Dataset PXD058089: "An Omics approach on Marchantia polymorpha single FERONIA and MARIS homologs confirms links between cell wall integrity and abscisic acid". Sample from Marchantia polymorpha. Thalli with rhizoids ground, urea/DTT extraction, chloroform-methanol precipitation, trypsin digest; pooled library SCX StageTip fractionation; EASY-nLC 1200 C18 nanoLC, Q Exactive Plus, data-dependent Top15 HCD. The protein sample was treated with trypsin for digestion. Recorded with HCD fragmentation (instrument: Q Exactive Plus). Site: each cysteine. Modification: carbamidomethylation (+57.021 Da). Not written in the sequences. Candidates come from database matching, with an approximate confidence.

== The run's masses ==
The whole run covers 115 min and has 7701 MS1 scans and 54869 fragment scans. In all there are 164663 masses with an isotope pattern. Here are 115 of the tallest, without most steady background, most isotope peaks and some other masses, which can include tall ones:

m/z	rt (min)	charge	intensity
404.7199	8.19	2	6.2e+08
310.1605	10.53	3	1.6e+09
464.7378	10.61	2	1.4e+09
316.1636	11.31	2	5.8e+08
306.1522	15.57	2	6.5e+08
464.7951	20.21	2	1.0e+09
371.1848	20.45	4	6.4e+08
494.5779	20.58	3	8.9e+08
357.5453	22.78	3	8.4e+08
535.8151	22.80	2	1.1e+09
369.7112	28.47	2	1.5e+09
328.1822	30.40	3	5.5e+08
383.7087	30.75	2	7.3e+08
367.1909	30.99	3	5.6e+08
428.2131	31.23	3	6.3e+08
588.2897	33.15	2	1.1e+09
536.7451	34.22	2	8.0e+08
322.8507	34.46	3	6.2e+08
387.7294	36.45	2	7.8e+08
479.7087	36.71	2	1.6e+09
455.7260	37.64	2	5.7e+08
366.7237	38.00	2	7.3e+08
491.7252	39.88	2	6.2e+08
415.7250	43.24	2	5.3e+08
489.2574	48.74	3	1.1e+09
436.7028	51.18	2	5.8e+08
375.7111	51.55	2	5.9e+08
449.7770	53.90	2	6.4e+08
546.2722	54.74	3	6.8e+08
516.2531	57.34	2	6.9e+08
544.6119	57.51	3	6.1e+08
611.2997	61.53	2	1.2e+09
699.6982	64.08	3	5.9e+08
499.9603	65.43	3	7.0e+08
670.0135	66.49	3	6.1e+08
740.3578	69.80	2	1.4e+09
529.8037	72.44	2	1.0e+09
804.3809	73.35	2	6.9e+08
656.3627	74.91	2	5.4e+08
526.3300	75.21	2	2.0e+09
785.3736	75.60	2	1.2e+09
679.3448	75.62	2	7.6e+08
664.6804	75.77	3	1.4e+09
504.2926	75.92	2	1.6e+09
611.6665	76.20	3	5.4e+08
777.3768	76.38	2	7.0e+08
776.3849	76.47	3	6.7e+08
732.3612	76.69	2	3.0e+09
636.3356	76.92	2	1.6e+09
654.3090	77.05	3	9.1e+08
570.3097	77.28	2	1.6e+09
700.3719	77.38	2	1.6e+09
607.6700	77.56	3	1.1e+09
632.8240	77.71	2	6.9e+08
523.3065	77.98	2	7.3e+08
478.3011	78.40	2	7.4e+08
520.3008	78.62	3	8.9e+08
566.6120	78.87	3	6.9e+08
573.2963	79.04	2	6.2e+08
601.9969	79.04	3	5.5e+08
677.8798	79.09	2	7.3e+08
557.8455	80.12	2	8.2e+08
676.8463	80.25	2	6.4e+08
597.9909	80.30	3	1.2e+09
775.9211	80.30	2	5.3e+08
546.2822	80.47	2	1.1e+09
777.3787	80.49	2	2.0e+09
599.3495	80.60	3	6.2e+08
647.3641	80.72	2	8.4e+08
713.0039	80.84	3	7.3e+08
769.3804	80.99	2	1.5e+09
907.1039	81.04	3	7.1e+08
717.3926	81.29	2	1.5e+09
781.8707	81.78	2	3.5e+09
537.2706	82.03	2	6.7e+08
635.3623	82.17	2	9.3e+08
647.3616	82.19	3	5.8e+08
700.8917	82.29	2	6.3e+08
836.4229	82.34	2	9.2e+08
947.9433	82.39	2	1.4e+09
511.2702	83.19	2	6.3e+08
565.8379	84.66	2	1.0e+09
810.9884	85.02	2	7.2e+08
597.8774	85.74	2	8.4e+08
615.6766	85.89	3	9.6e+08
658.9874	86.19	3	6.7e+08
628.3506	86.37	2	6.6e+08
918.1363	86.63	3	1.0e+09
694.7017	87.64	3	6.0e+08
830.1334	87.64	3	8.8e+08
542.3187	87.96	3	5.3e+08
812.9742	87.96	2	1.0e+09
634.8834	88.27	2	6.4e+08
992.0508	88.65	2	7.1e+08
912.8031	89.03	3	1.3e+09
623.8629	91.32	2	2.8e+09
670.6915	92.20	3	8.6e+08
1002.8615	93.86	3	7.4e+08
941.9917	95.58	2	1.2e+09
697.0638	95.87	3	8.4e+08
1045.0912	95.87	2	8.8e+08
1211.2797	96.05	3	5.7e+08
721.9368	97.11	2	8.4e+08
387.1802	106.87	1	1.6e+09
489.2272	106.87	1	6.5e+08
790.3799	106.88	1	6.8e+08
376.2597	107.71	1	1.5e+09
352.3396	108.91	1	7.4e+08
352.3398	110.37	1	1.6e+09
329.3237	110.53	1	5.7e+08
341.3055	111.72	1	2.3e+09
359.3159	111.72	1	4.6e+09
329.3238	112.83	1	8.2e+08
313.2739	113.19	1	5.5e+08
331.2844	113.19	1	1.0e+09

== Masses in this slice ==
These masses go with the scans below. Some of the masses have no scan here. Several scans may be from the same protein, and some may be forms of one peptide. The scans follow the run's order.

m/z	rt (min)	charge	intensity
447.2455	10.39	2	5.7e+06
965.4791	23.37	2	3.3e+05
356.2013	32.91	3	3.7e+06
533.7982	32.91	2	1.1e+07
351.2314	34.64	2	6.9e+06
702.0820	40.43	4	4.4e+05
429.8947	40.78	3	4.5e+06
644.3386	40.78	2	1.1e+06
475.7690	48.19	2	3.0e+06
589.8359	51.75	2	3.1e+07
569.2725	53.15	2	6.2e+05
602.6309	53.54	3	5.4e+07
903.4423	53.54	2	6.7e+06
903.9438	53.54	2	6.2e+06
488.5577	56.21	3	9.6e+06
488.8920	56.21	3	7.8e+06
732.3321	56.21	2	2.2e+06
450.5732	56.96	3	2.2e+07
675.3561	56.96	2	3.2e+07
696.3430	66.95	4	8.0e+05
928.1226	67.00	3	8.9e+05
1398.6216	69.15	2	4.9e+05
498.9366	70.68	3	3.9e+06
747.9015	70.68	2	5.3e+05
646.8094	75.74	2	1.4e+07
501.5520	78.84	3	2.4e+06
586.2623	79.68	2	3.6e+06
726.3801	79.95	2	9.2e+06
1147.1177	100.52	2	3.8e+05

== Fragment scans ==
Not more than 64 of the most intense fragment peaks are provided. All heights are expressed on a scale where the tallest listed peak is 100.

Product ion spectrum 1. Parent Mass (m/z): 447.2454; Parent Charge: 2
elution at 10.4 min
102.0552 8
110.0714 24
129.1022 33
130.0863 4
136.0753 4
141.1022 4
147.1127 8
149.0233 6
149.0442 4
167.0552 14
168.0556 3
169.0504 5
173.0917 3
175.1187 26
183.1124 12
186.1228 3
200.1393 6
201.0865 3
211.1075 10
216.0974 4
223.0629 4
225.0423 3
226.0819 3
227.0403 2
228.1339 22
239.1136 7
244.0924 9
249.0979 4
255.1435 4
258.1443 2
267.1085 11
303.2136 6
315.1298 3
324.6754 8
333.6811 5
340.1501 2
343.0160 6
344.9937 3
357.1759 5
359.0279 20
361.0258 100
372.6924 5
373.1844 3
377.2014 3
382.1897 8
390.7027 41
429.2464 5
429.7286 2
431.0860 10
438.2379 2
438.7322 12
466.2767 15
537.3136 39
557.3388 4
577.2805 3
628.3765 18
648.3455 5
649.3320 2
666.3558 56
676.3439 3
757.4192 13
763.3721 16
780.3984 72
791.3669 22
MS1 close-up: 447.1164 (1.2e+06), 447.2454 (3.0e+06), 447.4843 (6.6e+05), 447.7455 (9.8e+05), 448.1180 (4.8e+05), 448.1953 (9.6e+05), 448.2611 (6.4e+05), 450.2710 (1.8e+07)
Assigned peaks:
175.12	y1
303.21	y2
466.28	y3
537.31	y4
666.36	y5
333.68	y5(2+)
780.40	y6
390.70	y6(2+)
228.13	b2
357.18	b3
648.35	y5-H2O
649.33	y5-NH3
324.68	y5-H2O(2+)
763.37	y6-NH3
382.19	y6-NH3(2+)
211.11	b2-NH3
340.15	b3-NH3
200.14	a2
438.24	prec-H2O(2+)
438.73	prec-NH3(2+)
173.09	int. EA-CO
201.09	int. EA
216.10	int. NE-CO
226.08	int. NE-H2O
244.09	int. NE
315.13	int. NEA
102.06	immonium E
136.08	immonium Y
Likeliest peptide: INEAYKR
Confidence: confident
Close rivals: none in contention
Source protein: Enoyl reductase (ER) domain-containing protein (AXG93_4877s1060, A0A176WC89)

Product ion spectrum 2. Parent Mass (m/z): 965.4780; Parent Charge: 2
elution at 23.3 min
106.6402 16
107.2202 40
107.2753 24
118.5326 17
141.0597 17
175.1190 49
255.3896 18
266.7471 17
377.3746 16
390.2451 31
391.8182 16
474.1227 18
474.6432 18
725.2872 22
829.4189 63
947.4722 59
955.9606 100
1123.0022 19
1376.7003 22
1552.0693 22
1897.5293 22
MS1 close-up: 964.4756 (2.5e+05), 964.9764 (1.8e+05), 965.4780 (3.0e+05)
Assigned peaks: none
Likeliest peptide: unassigned

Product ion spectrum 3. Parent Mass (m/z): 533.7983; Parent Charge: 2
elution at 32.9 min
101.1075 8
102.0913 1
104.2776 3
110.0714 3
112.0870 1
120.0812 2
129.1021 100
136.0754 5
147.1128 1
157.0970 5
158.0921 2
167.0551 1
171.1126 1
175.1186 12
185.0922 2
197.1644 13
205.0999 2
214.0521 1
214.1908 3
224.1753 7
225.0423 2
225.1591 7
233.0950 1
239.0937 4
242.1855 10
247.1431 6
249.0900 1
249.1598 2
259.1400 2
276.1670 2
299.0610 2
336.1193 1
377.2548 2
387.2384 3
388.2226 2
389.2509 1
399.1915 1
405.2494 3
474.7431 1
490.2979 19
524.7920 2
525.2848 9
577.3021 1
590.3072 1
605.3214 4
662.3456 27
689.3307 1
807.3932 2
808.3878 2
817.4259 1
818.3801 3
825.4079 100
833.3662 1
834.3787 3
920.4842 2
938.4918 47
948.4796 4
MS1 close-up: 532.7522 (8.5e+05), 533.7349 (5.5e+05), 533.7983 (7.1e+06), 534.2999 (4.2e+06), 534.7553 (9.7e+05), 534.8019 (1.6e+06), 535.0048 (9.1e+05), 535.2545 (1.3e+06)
Assigned peaks:
175.12	y1
276.17	y2
389.25	y3
490.30	y4
605.32	y5
662.35	y6
825.41	y7
938.49	y8
242.19	b2
405.25	b3
577.30	b5
158.09	y1-NH3
259.14	y2-NH3
807.39	y7-H2O
808.39	y7-NH3
920.48	y8-H2O
224.18	b2-H2O
225.16	b2-NH3
387.24	b3-H2O
388.22	b3-NH3
101.11	a1
214.19	a2
377.25	a3
524.79	prec-H2O(2+)
525.28	prec-NH3(2+)
336.12	int. YGD
112.09	immonium R-NH3
136.08	immonium Y
Likeliest peptide: KLYGDTLTR
Confidence: confident
Close rivals: none in contention
Source protein: Uncharacterized protein (AXG93_939s1130, A0A176VP60)

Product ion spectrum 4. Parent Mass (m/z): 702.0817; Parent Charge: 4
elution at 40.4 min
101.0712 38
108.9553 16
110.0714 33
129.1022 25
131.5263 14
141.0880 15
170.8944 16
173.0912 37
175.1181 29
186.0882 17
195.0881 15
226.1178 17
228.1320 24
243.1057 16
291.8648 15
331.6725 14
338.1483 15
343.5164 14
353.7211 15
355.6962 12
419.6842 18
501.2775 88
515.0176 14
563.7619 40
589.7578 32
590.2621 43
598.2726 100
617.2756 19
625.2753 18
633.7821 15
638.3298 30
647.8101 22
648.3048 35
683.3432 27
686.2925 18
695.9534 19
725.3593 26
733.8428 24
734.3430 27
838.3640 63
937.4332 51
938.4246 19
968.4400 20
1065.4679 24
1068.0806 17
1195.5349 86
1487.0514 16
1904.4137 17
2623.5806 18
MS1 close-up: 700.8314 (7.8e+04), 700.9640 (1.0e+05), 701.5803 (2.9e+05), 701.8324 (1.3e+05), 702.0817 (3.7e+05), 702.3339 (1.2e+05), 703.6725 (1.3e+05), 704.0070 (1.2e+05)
Assigned peaks: none
Likeliest peptide: none found

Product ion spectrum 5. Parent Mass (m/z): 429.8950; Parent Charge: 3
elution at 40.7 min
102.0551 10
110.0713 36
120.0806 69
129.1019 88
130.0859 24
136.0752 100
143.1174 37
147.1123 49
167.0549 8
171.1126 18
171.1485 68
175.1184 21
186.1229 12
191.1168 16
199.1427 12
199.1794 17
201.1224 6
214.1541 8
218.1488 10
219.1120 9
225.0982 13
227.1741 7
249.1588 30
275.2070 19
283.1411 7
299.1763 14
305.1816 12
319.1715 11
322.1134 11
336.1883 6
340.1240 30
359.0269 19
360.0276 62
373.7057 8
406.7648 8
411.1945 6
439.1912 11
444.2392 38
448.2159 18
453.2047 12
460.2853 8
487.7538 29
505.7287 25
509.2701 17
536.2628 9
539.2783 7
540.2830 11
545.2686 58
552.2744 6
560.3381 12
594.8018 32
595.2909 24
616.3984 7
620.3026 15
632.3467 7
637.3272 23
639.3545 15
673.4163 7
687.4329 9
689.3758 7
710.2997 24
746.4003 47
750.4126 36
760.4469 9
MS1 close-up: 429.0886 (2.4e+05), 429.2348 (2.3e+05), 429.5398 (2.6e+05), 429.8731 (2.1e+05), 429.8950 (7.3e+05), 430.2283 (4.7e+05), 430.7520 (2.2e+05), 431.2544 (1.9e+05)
Assigned peaks:
147.11	y1
218.15	y2
305.18	y3
509.27	y5
637.33	y6
319.17	y6(2+)
750.41	y7
444.24	y8(2+)
487.75	y9(2+)
545.27	y10(2+)
594.80	y11(2+)
199.14	b2
129.10	y1-H2O
130.09	y1-NH3
201.12	y2-NH3
620.30	y6-NH3
536.26	y10-H2O(2+)
171.15	a2
322.11	int. DSH-H2O
340.12	int. DSH
439.19	int. VDSH
453.20	int. DSHI
110.07	immonium H
120.08	immonium F
Likeliest peptide: VVDSHIQGFSAK
Confidence: confident
Close rivals: none in contention
Source protein: Rieske domain-containing protein (Mp_6g13750, A0AAF6BRS0)

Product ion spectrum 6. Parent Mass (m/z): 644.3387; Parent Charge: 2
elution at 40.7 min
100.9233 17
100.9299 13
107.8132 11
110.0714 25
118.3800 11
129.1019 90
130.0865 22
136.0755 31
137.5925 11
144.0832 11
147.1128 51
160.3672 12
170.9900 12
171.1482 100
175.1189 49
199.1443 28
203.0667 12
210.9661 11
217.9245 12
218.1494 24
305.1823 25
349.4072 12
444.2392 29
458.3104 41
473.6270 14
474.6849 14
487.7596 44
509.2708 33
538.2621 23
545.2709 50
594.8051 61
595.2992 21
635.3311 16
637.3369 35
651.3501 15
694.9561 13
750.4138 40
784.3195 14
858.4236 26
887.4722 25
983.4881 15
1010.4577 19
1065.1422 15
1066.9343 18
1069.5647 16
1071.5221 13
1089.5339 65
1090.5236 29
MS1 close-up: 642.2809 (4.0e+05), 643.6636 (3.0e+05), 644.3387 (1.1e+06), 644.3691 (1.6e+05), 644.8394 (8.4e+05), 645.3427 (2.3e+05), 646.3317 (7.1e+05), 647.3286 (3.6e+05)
The same neutral mass as scan 5, at another charge and at about the same time. The peaks in common include scan 5's y3, y5, y6, y7, y8(2+), y9(2+), y10(2+) and y11(2+).
Assigned peaks:
147.11	y1
218.15	y2
305.18	y3
509.27	y5
637.34	y6
750.41	y7
887.47	y8
444.24	y8(2+)
487.76	y9(2+)
1089.53	y10
545.27	y10(2+)
594.81	y11(2+)
199.14	b2
538.26	b5
651.35	b6
983.49	b9
129.10	y1-H2O
130.09	y1-NH3
1071.52	y10-H2O
171.15	a2
635.33	prec-H2O(2+)
203.07	int. DS
110.07	immonium H
Likeliest peptide: VVDSHIQGFSAK
Confidence: confident
Close rivals: none in contention
Source protein: Rieske domain-containing protein (Mp_6g13750, A0AAF6BRS0)

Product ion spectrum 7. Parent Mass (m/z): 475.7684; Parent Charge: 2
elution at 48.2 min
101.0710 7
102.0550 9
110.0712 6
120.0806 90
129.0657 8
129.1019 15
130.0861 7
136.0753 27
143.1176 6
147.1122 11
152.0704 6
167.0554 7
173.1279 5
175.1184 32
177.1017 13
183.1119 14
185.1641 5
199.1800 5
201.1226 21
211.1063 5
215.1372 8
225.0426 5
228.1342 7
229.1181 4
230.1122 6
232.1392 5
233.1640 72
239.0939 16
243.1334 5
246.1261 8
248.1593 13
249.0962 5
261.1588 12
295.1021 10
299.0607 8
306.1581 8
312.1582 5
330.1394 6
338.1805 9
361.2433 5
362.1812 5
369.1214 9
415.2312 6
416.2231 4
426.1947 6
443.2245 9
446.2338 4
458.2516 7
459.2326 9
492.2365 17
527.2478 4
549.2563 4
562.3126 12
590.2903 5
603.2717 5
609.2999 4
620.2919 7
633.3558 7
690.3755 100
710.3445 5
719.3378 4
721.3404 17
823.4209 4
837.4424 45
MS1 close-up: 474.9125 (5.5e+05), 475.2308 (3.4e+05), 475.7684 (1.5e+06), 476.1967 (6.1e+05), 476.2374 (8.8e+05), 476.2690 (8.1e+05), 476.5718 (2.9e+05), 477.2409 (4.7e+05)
Assigned peaks:
147.11	y1
248.16	y2
361.24	y3
562.31	y5
633.36	y6
690.38	y7
837.44	y8
261.16	b2
590.29	b6
129.10	y1-H2O
130.09	y1-NH3
233.16	a2
101.07	int. GA-CO
129.07	int. GA
215.14	int. IT
228.13	int. NI
330.14	int. GASN
120.08	immonium F
Likeliest peptide: IFGASNITK
Confidence: confident
Close rivals: none in contention
Source protein: LOB domain-containing protein (MARPO_0058s0090, A0A2R6WTX8)

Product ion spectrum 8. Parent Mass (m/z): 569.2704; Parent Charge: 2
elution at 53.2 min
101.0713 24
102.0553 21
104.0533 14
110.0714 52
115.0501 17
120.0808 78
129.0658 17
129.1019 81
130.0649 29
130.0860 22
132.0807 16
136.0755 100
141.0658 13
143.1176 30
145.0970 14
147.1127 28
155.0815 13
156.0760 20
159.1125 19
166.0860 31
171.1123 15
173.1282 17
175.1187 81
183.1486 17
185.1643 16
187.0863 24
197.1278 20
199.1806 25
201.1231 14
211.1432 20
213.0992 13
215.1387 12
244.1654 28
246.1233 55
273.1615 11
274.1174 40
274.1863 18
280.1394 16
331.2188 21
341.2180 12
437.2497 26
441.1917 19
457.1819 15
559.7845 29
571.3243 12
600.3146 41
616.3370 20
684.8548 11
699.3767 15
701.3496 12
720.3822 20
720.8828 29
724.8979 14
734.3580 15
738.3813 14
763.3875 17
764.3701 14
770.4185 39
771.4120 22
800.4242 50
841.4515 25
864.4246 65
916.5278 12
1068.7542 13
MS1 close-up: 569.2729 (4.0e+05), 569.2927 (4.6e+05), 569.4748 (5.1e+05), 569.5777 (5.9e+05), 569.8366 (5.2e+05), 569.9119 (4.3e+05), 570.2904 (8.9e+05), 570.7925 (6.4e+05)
Assigned peaks:
175.12	y1
274.19	y2
616.34	y5
864.42	y7
274.12	b2
699.38	y6-CH4SO
800.42	y7-CH4SO
246.12	a2
104.05	immonium M
Likeliest peptide: SWTM[Oxidation]NDIVR
Confidence: likely
Close rivals: none in contention
Source protein: Uncharacterized protein (AXG93_4492s1540, A0A176W6C3), if the peptide is right

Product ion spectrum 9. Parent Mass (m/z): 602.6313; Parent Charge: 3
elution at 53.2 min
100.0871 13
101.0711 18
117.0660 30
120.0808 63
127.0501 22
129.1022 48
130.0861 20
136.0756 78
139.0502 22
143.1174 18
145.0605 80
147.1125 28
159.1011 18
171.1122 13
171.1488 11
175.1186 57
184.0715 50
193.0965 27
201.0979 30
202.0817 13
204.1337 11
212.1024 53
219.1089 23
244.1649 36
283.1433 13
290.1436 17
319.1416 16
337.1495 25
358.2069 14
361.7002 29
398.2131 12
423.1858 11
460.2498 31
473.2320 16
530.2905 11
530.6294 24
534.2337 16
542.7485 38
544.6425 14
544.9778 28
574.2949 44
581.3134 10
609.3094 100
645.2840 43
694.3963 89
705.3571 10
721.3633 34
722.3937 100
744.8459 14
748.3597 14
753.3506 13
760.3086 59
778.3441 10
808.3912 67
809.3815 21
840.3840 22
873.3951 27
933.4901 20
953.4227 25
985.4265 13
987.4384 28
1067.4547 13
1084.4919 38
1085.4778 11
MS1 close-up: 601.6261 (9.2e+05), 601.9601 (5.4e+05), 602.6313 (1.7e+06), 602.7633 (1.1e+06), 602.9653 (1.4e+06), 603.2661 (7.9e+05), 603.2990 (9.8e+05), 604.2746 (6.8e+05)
Assigned peaks:
147.11	y1
244.16	y2
358.21	y3
473.23	y4
645.28	y6
760.31	y7
873.40	y8
987.44	y9
1084.49	y10
542.75	y10(2+)
398.21	b4
609.31	b6
722.39	b7
361.70	b7(2+)
933.49	b9
129.10	y1-H2O
130.09	y1-NH3
1067.45	y10-NH3
534.23	y10-NH3(2+)
581.31	a6
694.40	a7
Likeliest peptide: RPSGPNLPNLDGDDNPK
Confidence: confident
Close rivals: none in contention
Source protein: Uncharacterized protein (AXG93_939s1130, A0A176VP60)

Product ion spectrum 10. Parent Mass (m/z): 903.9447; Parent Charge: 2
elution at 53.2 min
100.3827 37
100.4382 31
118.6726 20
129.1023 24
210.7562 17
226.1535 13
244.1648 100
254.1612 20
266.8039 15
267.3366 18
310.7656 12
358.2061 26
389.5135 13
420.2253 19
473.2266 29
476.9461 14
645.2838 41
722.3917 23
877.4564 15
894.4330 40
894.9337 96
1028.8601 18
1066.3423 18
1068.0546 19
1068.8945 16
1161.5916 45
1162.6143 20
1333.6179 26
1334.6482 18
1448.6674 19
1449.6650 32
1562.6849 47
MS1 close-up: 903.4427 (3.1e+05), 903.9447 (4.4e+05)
Assigned peaks:
244.16	y2
358.21	y3
473.23	y4
645.28	y6
254.16	b2
722.39	b7
1161.59	b11
1448.67	b14
129.10	y1-H2O
226.15	y2-H2O
894.43	prec-H2O(2+)
894.93	prec-NH3(2+)
1449.67	b14+i
Likeliest peptide: RPSGPNLPNLDGDDNPK at M+1
Confidence: probable
Close rivals: none in contention
Source protein: Uncharacterized protein (AXG93_939s1130, A0A176VP60)

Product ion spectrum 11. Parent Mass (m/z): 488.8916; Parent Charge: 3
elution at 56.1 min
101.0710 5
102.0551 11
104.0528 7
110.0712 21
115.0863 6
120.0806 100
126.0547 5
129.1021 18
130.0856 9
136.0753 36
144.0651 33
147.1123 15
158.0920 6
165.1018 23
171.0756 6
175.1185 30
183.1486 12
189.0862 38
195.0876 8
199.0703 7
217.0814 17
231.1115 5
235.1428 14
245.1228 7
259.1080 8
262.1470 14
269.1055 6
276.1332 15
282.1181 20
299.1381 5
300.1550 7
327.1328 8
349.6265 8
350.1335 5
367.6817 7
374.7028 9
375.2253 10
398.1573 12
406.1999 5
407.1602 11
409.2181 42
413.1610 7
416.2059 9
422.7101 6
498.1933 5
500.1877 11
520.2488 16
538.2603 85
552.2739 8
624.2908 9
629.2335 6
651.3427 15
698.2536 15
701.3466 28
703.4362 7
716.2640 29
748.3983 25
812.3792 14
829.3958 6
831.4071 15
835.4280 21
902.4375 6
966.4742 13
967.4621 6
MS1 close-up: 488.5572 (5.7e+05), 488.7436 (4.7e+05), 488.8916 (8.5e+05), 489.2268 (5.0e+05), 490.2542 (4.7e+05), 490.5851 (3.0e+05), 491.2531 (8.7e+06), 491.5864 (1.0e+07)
Assigned peaks:
175.12	y1
262.15	y2
409.22	y3
538.26	y4
651.34	y5
748.40	y6
374.70	y6(2+)
835.43	y7
966.47	y8
624.29	y11(2+)
217.08	b2
498.19	b5
629.23	b6
716.26	b7
407.16	b8(2+)
158.09	y1-NH3
245.12	y2-NH3
520.25	y4-H2O
199.07	b2-H2O
698.25	b7-H2O
349.63	b7-H2O(2+)
398.16	b8-H2O(2+)
189.09	a2
195.09	int. GH
269.11	int. HM
282.12	int. SGH
413.16	int. SGHM
102.06	immonium E
104.05	immonium M
110.07	immonium H
120.08	immonium F
Likeliest peptide: DTSGHMSPIEFSR at M+1
Confidence: confident
Close rivals: none in contention
Source protein: Enoyl reductase (ER) domain-containing protein (AXG93_4877s1060, A0A176WC89)

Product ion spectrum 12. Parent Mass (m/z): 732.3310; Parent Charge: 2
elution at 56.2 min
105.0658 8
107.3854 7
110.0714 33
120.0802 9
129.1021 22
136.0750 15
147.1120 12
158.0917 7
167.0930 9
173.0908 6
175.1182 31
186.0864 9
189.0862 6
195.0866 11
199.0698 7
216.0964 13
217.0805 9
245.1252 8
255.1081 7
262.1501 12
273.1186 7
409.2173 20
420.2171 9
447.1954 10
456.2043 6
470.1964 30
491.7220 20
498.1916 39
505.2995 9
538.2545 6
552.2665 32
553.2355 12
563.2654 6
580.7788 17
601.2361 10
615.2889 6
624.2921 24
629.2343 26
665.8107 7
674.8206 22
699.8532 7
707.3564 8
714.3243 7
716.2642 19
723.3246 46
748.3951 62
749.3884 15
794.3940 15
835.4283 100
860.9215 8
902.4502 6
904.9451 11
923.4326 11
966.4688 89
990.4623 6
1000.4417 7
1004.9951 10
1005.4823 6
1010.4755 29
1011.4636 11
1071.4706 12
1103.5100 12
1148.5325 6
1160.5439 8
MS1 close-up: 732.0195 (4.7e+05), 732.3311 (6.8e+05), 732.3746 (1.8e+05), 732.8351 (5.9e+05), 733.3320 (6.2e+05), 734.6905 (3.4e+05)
Assigned peaks:
175.12	y1
262.15	y2
409.22	y3
538.25	y4
748.40	y6
835.43	y7
966.47	y8
552.27	y9(2+)
1160.54	y10
580.78	y10(2+)
624.29	y11(2+)
674.82	y12(2+)
217.08	b2
498.19	b5
629.23	b6
716.26	b7
158.09	y1-NH3
245.13	y2-NH3
615.29	y11-H2O(2+)
665.81	y12-H2O(2+)
199.07	b2-H2O
189.09	a2
470.20	a5
601.24	a6
723.32	prec-H2O(2+)
167.09	int. GH-CO
195.09	int. GH
110.07	immonium H
120.08	immonium F
Likeliest peptide: DTSGHMSPIEFSR
Confidence: confident
Close rivals: none in contention
Source protein: Enoyl reductase (ER) domain-containing protein (AXG93_4877s1060, A0A176WC89)

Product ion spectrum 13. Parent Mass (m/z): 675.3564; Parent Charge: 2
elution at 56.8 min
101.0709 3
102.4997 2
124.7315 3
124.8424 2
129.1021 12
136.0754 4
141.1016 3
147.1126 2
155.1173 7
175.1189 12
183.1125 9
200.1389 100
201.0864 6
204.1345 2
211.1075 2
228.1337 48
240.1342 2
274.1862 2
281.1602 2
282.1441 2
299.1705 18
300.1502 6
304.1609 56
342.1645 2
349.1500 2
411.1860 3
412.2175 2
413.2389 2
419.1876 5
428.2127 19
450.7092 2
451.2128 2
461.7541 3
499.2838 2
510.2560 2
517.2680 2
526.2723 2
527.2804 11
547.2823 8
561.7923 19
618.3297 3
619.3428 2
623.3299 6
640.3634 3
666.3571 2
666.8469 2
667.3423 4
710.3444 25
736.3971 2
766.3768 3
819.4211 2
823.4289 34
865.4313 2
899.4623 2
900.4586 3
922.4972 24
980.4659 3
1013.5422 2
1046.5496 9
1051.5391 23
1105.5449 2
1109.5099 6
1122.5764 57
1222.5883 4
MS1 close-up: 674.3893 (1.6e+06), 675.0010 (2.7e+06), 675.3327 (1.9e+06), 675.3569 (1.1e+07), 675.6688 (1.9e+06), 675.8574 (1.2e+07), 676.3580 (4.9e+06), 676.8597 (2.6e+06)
Assigned peaks:
175.12	y1
304.16	y2
419.19	y3
547.28	y4
710.34	y5
823.43	y6
412.22	y6(2+)
922.50	y7
461.75	y7(2+)
1051.54	y8
526.27	y8(2+)
1122.58	y9
561.79	y9(2+)
618.33	y10(2+)
228.13	b2
299.17	b3
428.21	b4
527.28	b5
640.36	b6
1046.55	b9
517.27	y8-H2O(2+)
1105.54	y9-NH3
211.11	b2-NH3
281.16	b3-H2O
282.14	b3-NH3
411.19	b4-NH3
510.26	b5-NH3
200.14	a2
499.28	a5
666.85	prec-NH3(2+)
201.09	int. AE
413.24	int. IAEV
136.08	immonium Y
Likeliest peptide: NIAEVIYKDER
Confidence: confident
Close rivals: none in contention
Source protein: Uncharacterized protein (AXG93_939s1130, A0A176VP60)

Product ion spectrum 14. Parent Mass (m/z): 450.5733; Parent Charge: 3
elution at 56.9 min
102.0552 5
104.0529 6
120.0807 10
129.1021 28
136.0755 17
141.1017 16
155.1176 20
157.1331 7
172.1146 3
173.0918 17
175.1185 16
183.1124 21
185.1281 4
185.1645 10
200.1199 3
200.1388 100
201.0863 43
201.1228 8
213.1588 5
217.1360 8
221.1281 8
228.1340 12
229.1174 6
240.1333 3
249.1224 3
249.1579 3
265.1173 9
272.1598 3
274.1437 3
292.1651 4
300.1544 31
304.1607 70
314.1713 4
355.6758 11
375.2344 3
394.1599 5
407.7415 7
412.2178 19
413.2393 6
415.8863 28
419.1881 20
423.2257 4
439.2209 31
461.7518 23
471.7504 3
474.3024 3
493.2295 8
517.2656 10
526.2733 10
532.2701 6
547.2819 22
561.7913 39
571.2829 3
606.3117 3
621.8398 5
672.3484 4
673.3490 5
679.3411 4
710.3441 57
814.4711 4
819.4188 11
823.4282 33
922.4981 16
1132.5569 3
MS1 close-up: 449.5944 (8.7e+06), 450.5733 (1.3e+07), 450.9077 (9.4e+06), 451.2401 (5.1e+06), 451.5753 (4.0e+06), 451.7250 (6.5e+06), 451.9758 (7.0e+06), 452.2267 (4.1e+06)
Same neutral mass as scan 13, in a different charge state and at about the same time. Shared peaks include that scan's y4, y5, y6, y6(2+), y7, y7(2+), y8(2+) and y9(2+).
Assigned peaks:
175.12	y1
304.16	y2
419.19	y3
547.28	y4
274.14	y4(2+)
710.34	y5
355.68	y5(2+)
823.43	y6
412.22	y6(2+)
922.50	y7
461.75	y7(2+)
526.27	y8(2+)
561.79	y9(2+)
228.13	b2
517.27	y8-H2O(2+)
200.14	a2
157.13	int. IA-CO
173.09	int. AE-CO
185.13	int. IA
185.16	int. VI-CO
201.09	int. AE
201.12	int. EV-CO
213.16	int. VI
229.12	int. EV
292.17	int. YK
300.15	int. AEV
314.17	int. IAE
413.24	int. IAEV
102.06	immonium E
136.08	immonium Y
Likeliest peptide: NIAEVIYKDER
Confidence: confident
Close rivals: none in contention
Source protein: Uncharacterized protein (AXG93_939s1130, A0A176VP60)

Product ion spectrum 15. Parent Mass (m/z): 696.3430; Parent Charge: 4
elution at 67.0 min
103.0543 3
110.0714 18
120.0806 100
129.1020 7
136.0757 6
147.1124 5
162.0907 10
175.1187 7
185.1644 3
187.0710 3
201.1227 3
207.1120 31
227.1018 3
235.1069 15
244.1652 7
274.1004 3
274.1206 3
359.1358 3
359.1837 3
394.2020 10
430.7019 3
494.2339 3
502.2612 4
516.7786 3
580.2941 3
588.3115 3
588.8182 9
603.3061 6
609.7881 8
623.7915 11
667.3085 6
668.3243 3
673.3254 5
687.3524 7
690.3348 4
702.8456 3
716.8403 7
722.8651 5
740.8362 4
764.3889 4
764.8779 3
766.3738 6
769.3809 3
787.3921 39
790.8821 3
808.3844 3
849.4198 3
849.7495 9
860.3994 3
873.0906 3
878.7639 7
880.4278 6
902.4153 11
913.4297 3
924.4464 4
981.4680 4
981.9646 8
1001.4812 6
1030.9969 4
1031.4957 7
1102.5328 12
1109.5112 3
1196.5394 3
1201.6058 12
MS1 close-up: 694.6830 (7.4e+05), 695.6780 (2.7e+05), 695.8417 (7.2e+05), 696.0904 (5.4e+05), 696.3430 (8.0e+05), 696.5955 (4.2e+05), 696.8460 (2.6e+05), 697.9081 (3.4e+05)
Assigned peaks:
147.11	y1
244.17	y2
502.26	y5
603.31	y6
690.33	y7
787.39	y8
394.20	y8(2+)
902.42	y9
1001.48	y10
1102.53	y11
1201.61	y12
981.47	y19(2+)
1031.00	y20(2+)
849.42	y25(3+)
235.11	b2
740.84	b14(2+)
494.23	b14(3+)
878.76	b26(3+)
129.10	y1-H2O
673.33	y7-NH3
769.38	y8-H2O
274.12	b3-H2O
207.11	a2
187.07	int. GE
201.12	int. LS
274.10	int. SGE
110.07	immonium H
120.08	immonium F
849.75	y25(3+)+i
981.96	y19(2+)+i
1031.50	y20(2+)+i
Likeliest peptide: FSGELSVVHSDGQHVVTVDPSTGNSPK at M+2
Confidence: probable
Close rivals: none in contention
Source protein: Uncharacterized protein (AXG93_4492s1540, A0A176W6C3)

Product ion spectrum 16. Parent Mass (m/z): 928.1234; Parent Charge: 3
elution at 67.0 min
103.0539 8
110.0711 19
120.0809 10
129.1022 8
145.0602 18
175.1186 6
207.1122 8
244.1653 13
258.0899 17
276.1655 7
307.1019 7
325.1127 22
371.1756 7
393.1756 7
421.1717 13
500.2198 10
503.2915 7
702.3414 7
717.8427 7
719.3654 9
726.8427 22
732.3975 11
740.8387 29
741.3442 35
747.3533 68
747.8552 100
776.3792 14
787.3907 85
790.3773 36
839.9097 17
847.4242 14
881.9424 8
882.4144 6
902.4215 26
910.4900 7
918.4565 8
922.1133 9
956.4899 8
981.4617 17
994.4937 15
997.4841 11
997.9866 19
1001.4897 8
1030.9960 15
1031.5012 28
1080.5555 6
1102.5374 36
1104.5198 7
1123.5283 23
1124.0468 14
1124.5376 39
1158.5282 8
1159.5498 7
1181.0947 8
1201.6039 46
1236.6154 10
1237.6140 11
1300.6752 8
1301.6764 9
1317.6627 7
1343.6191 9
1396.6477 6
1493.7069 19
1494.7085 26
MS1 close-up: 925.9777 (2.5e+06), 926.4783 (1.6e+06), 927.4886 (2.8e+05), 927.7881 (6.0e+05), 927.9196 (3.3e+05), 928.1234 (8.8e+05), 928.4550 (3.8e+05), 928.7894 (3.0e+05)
Assigned peaks:
244.17	y2
787.39	y8
902.42	y9
1001.49	y10
1102.54	y11
1201.60	y12
1300.68	y13
719.37	y14(2+)
981.46	y19(2+)
1031.00	y20(2+)
1124.05	y22(2+)
421.17	b4
956.49	b9
1158.53	b11
1343.62	b13
740.84	b14(2+)
790.38	b15(2+)
839.91	b16(2+)
997.48	b19(2+)
129.10	y1-H2O
1236.62	y24-NH3(2+)
702.34	b7-H2O
1159.55	b23-H2O(2+)
207.11	a2
393.18	a4
145.06	int. SG
110.07	immonium H
120.08	immonium F
741.34	b14(2+)+i
997.99	b19(2+)+i
1031.50	y20(2+)+i
1301.68	y13+i
Likeliest peptide: FSGELSVVHSDGQHVVTVDPSTGNSPK at M+2
Confidence: confident
Close rivals: none in contention
Source protein: Uncharacterized protein (AXG93_4492s1540, A0A176W6C3)

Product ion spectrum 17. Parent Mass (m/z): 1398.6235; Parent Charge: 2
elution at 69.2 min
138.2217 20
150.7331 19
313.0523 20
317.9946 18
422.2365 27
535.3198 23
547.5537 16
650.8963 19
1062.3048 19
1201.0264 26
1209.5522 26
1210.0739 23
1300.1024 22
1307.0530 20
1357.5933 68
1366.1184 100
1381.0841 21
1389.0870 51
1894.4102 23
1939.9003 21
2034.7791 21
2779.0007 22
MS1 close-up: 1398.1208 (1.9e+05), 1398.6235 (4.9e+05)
Assigned peaks: none
Likeliest peptide: none found

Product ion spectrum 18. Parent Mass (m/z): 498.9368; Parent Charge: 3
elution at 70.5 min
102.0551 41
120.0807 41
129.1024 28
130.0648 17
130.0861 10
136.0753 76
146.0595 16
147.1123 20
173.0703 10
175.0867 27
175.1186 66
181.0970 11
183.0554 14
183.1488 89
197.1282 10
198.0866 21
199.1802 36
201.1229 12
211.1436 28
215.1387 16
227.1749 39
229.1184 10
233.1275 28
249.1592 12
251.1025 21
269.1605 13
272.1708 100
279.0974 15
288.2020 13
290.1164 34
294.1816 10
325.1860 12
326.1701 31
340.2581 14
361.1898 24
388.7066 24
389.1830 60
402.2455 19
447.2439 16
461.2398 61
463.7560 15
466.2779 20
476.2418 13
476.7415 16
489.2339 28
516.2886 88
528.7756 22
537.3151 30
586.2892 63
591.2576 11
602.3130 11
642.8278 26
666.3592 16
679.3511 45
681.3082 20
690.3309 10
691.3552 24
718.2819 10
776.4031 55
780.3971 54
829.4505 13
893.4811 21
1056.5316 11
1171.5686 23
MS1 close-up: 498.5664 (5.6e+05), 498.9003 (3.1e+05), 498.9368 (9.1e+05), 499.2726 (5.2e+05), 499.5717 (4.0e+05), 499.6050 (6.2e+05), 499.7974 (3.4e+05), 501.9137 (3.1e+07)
Relative to scan 1, the neutral mass is about 601.31 Da heavier. The peaks in common include scan 1's y1, y3, y4, y5 and y6. Moved by the same mass, divided by the ion's charge: scan 1's b2 to 829.45 (b7 here), y6(2+) to 691.36 (y11(2+) here).
Assigned peaks:
175.12	y1
466.28	y3
537.32	y4
269.16	y4(2+)
666.36	y5
780.40	y6
893.48	y7
447.24	y7(2+)
1056.53	y8
528.78	y8(2+)
1171.57	y9
586.29	y9(2+)
642.83	y10(2+)
691.36	y11(2+)
461.24	y11(3+)
211.14	b2
602.31	b5
829.45	b7
183.15	a2
326.17	int. PID
489.23	int. PIDY
102.06	immonium E
136.08	immonium Y
Likeliest peptide: IPIDYINEAYKR
Confidence: confident
Close rivals: none in contention
Source protein: Enoyl reductase (ER) domain-containing protein (AXG93_4877s1060, A0A176WC89)

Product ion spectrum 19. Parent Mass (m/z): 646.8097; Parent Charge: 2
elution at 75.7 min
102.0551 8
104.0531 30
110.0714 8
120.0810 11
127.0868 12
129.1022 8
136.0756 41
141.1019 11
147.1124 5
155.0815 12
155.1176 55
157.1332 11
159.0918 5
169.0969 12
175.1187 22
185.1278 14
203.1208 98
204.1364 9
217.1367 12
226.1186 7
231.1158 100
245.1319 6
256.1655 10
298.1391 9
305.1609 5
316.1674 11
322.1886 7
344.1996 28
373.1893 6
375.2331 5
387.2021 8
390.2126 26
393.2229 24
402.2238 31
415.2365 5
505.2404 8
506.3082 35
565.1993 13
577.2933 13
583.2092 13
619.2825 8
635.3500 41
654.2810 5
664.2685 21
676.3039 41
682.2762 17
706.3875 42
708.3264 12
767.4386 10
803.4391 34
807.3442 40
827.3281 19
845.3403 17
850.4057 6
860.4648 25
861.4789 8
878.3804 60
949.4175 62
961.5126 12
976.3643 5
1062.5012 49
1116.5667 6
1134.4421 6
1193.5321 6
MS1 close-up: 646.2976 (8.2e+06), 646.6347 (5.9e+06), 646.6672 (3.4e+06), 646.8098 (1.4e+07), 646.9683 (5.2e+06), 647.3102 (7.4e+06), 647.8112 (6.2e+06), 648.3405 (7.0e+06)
Assigned peaks:
147.11	y1
204.14	y2
390.21	y3
505.24	y4
619.28	y5
676.30	y6
807.34	y7
878.38	y8
949.42	y9
1062.50	y10
1193.53	y11
231.12	b2
344.20	b3
415.24	b4
129.10	y1-H2O
373.19	y3-NH3
203.12	a2
157.13	int. LA-CO
185.13	int. LA
217.14	int. ML-CO
245.13	int. ML
256.17	int. LAA
316.17	int. MLA
387.20	int. MLAA
104.05	immonium M
159.09	immonium W
Likeliest peptide: VMLAAMGNDWGK
Confidence: confident
Close rivals: none in contention
Source protein: Uncharacterized protein (AXG93_939s1130, A0A176VP60)
Further peaks fit a co-eluting peptide: ESDNHVYMTGPAEIAFR, 3+, precursor 646.30. Ions: y1 175.12, y2 322.19, y3 393.22, y4 506.31, b5 583.21, y5 635.35, b6 682.28, y6 706.39, y7 803.44, b7 845.34, y8 860.46, y9 961.51, b10 1134.44

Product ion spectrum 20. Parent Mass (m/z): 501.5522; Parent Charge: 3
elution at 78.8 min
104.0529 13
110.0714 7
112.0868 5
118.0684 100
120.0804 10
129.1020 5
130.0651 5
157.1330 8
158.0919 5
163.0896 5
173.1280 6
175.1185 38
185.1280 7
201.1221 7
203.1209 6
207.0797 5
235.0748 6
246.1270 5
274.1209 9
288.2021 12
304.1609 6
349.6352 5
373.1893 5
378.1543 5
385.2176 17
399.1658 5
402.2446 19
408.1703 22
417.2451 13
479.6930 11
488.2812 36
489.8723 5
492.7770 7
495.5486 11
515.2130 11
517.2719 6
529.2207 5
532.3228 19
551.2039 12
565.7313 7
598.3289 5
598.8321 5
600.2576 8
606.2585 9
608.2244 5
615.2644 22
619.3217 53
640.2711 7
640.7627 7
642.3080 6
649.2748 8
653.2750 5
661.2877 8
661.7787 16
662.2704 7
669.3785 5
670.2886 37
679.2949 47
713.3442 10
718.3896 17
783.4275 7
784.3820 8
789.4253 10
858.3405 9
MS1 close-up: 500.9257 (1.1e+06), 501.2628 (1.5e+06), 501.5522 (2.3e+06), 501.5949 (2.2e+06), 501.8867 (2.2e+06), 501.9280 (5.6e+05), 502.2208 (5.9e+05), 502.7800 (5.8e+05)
Assigned peaks: none
Likeliest peptide: no peptide assigned

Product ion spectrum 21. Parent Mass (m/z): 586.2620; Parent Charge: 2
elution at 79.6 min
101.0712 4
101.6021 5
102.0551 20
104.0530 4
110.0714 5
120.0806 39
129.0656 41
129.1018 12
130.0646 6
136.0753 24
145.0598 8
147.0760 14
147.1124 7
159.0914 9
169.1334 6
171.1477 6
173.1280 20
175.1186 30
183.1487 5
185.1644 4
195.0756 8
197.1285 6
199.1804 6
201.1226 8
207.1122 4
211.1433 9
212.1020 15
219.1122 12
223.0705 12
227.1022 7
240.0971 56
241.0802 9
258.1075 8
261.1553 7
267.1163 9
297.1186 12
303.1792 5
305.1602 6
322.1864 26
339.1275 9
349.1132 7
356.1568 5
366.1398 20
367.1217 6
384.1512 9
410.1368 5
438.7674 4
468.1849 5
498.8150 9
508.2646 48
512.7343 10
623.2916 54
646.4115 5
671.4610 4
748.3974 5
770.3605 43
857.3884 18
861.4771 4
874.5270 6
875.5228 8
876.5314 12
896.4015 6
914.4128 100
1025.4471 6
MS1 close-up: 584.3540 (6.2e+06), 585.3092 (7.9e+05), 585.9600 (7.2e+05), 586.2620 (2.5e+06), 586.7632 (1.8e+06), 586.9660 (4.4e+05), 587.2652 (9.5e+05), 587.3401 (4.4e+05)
Assigned peaks:
175.12	y1
322.19	y2
508.26	y3
623.29	y4
770.36	y5
857.39	y6
914.41	y7
258.11	b2
305.16	y2-NH3
896.40	y7-H2O
1025.45	y8-NH3
512.73	y8-H2O(2+)
240.10	b2-H2O
241.08	b2-NH3
297.12	b3-H2O
384.15	b4-H2O
102.06	a1
145.06	int. GS
101.07	immonium Q
120.08	immonium F
159.09	immonium W
Likeliest peptide: EQGSFDWFR
Confidence: confident
Close rivals: none in contention
Source protein: Uncharacterized protein (AXG93_4492s1540, A0A176W6C3)

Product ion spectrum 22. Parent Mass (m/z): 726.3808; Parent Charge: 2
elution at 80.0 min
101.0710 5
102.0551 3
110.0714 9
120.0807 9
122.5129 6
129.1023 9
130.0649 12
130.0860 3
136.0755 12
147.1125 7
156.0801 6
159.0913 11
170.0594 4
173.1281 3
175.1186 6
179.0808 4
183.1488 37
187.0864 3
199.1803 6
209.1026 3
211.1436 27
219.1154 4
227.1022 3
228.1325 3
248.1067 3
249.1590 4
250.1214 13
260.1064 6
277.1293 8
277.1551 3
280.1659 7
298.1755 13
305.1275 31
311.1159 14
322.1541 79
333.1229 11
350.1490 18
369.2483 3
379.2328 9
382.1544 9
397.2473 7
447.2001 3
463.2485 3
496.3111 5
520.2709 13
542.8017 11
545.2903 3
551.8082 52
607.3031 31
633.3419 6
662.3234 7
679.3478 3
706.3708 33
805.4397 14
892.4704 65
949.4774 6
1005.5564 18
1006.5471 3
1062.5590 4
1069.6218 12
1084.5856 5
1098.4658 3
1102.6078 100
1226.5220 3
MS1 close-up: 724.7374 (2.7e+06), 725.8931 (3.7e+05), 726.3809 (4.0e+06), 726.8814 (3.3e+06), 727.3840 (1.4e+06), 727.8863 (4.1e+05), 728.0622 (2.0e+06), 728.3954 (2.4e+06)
Assigned peaks:
147.11	y1
463.25	y5
520.27	y6
607.30	y7
706.37	y8
805.44	y9
892.47	y10
1005.56	y11
1102.61	y12
551.81	y12(2+)
633.34	y13(2+)
350.15	b2
447.20	b3
129.10	y1-H2O
130.09	y1-NH3
542.80	y12-H2O(2+)
322.15	a2
183.15	int. PL-CO
211.14	int. PL
280.17	int. PLS-H2O
298.18	int. PLS
496.31	int. PLSVV
136.08	immonium Y
159.09	immonium W
Likeliest peptide: WYPLSVVSGGSTAK
Confidence: confident
Close rivals: none in contention
Source protein: Uncharacterized protein (AXG93_939s1130, A0A176VP60)

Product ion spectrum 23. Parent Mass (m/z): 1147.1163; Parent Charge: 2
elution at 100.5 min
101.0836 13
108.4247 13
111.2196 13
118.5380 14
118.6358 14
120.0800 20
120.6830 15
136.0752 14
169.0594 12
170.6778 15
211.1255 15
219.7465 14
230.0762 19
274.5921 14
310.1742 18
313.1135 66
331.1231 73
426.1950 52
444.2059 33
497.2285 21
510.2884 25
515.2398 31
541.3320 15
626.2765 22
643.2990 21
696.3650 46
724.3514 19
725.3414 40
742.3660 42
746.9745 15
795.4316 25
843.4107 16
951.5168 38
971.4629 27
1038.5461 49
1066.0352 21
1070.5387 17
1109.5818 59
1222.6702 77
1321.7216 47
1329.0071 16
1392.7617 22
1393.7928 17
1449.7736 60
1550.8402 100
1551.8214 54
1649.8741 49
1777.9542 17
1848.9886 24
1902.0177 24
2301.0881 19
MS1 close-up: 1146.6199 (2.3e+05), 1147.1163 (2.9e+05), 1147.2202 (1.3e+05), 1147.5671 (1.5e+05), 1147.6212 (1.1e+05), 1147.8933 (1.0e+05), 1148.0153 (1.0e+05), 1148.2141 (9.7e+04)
Assigned peaks: none
Likeliest peptide: none found

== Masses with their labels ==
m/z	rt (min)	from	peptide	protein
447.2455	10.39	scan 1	INEAYKR	Enoyl reductase (ER) domain-containing protein (A0A176WC89)
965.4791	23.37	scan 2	unknown	-
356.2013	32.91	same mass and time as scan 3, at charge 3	KLYGDTLTR	Uncharacterized protein (A0A176VP60)
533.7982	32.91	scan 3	KLYGDTLTR	Uncharacterized protein (A0A176VP60)
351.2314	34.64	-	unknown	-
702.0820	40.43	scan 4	unknown	-
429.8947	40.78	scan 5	VVDSHIQGFSAK	Rieske domain-containing protein (A0AAF6BRS0)
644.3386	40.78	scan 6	VVDSHIQGFSAK	Rieske domain-containing protein (A0AAF6BRS0)
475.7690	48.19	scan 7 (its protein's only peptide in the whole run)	IFGASNITK	LOB domain-containing protein (A0A2R6WTX8) (rests on one peptide)
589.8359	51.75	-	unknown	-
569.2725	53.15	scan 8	SWTM[Oxidation]NDIVR (uncertain)	Uncharacterized protein (A0A176W6C3), if the peptide is right
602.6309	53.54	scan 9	RPSGPNLPNLDGDDNPK	Uncharacterized protein (A0A176VP60)
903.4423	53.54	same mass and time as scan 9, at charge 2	RPSGPNLPNLDGDDNPK	Uncharacterized protein (A0A176VP60)
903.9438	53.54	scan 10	RPSGPNLPNLDGDDNPK at M+1	Uncharacterized protein (A0A176VP60)
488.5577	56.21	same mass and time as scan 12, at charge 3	DTSGHMSPIEFSR	Enoyl reductase (ER) domain-containing protein (A0A176WC89)
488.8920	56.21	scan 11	DTSGHMSPIEFSR at M+1	Enoyl reductase (ER) domain-containing protein (A0A176WC89)
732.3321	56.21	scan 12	DTSGHMSPIEFSR	Enoyl reductase (ER) domain-containing protein (A0A176WC89)
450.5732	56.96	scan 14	NIAEVIYKDER	Uncharacterized protein (A0A176VP60)
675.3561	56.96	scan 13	NIAEVIYKDER	Uncharacterized protein (A0A176VP60)
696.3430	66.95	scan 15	FSGELSVVHSDGQHVVTVDPSTGNSPK at M+2	Uncharacterized protein (A0A176W6C3)
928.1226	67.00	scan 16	FSGELSVVHSDGQHVVTVDPSTGNSPK at M+2	Uncharacterized protein (A0A176W6C3)
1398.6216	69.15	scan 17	unknown	-
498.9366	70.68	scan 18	IPIDYINEAYKR	Enoyl reductase (ER) domain-containing protein (A0A176WC89)
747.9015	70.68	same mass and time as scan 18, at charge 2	IPIDYINEAYKR	Enoyl reductase (ER) domain-containing protein (A0A176WC89)
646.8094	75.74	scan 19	VMLAAMGNDWGK	Uncharacterized protein (A0A176VP60)
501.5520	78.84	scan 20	unknown	-
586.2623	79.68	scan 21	EQGSFDWFR	Uncharacterized protein (A0A176W6C3)
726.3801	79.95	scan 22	WYPLSVVSGGSTAK	Uncharacterized protein (A0A176VP60)
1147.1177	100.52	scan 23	unknown	-

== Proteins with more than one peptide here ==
- Scans 1, 11, 12 and 18: 3 peptides of Enoyl reductase (ER) domain-containing protein (AXG93_4877s1060, A0A176WC89). These scans cover residues 39-51 and 348-359 of its 381 residues.
- Scans 3, 9, 10, 13, 14, 19 and 22: 5 peptides of Uncharacterized protein (AXG93_939s1130, A0A176VP60). These scans cover residues 68-84 and 97-142 of its 230 residues.
- Scans 15, 16 and 21: 2 peptides of Uncharacterized protein (AXG93_4492s1540, A0A176W6C3). These scans cover residues 54-80 and 898-906 of its 1023 residues. Scan 8 may belong here too.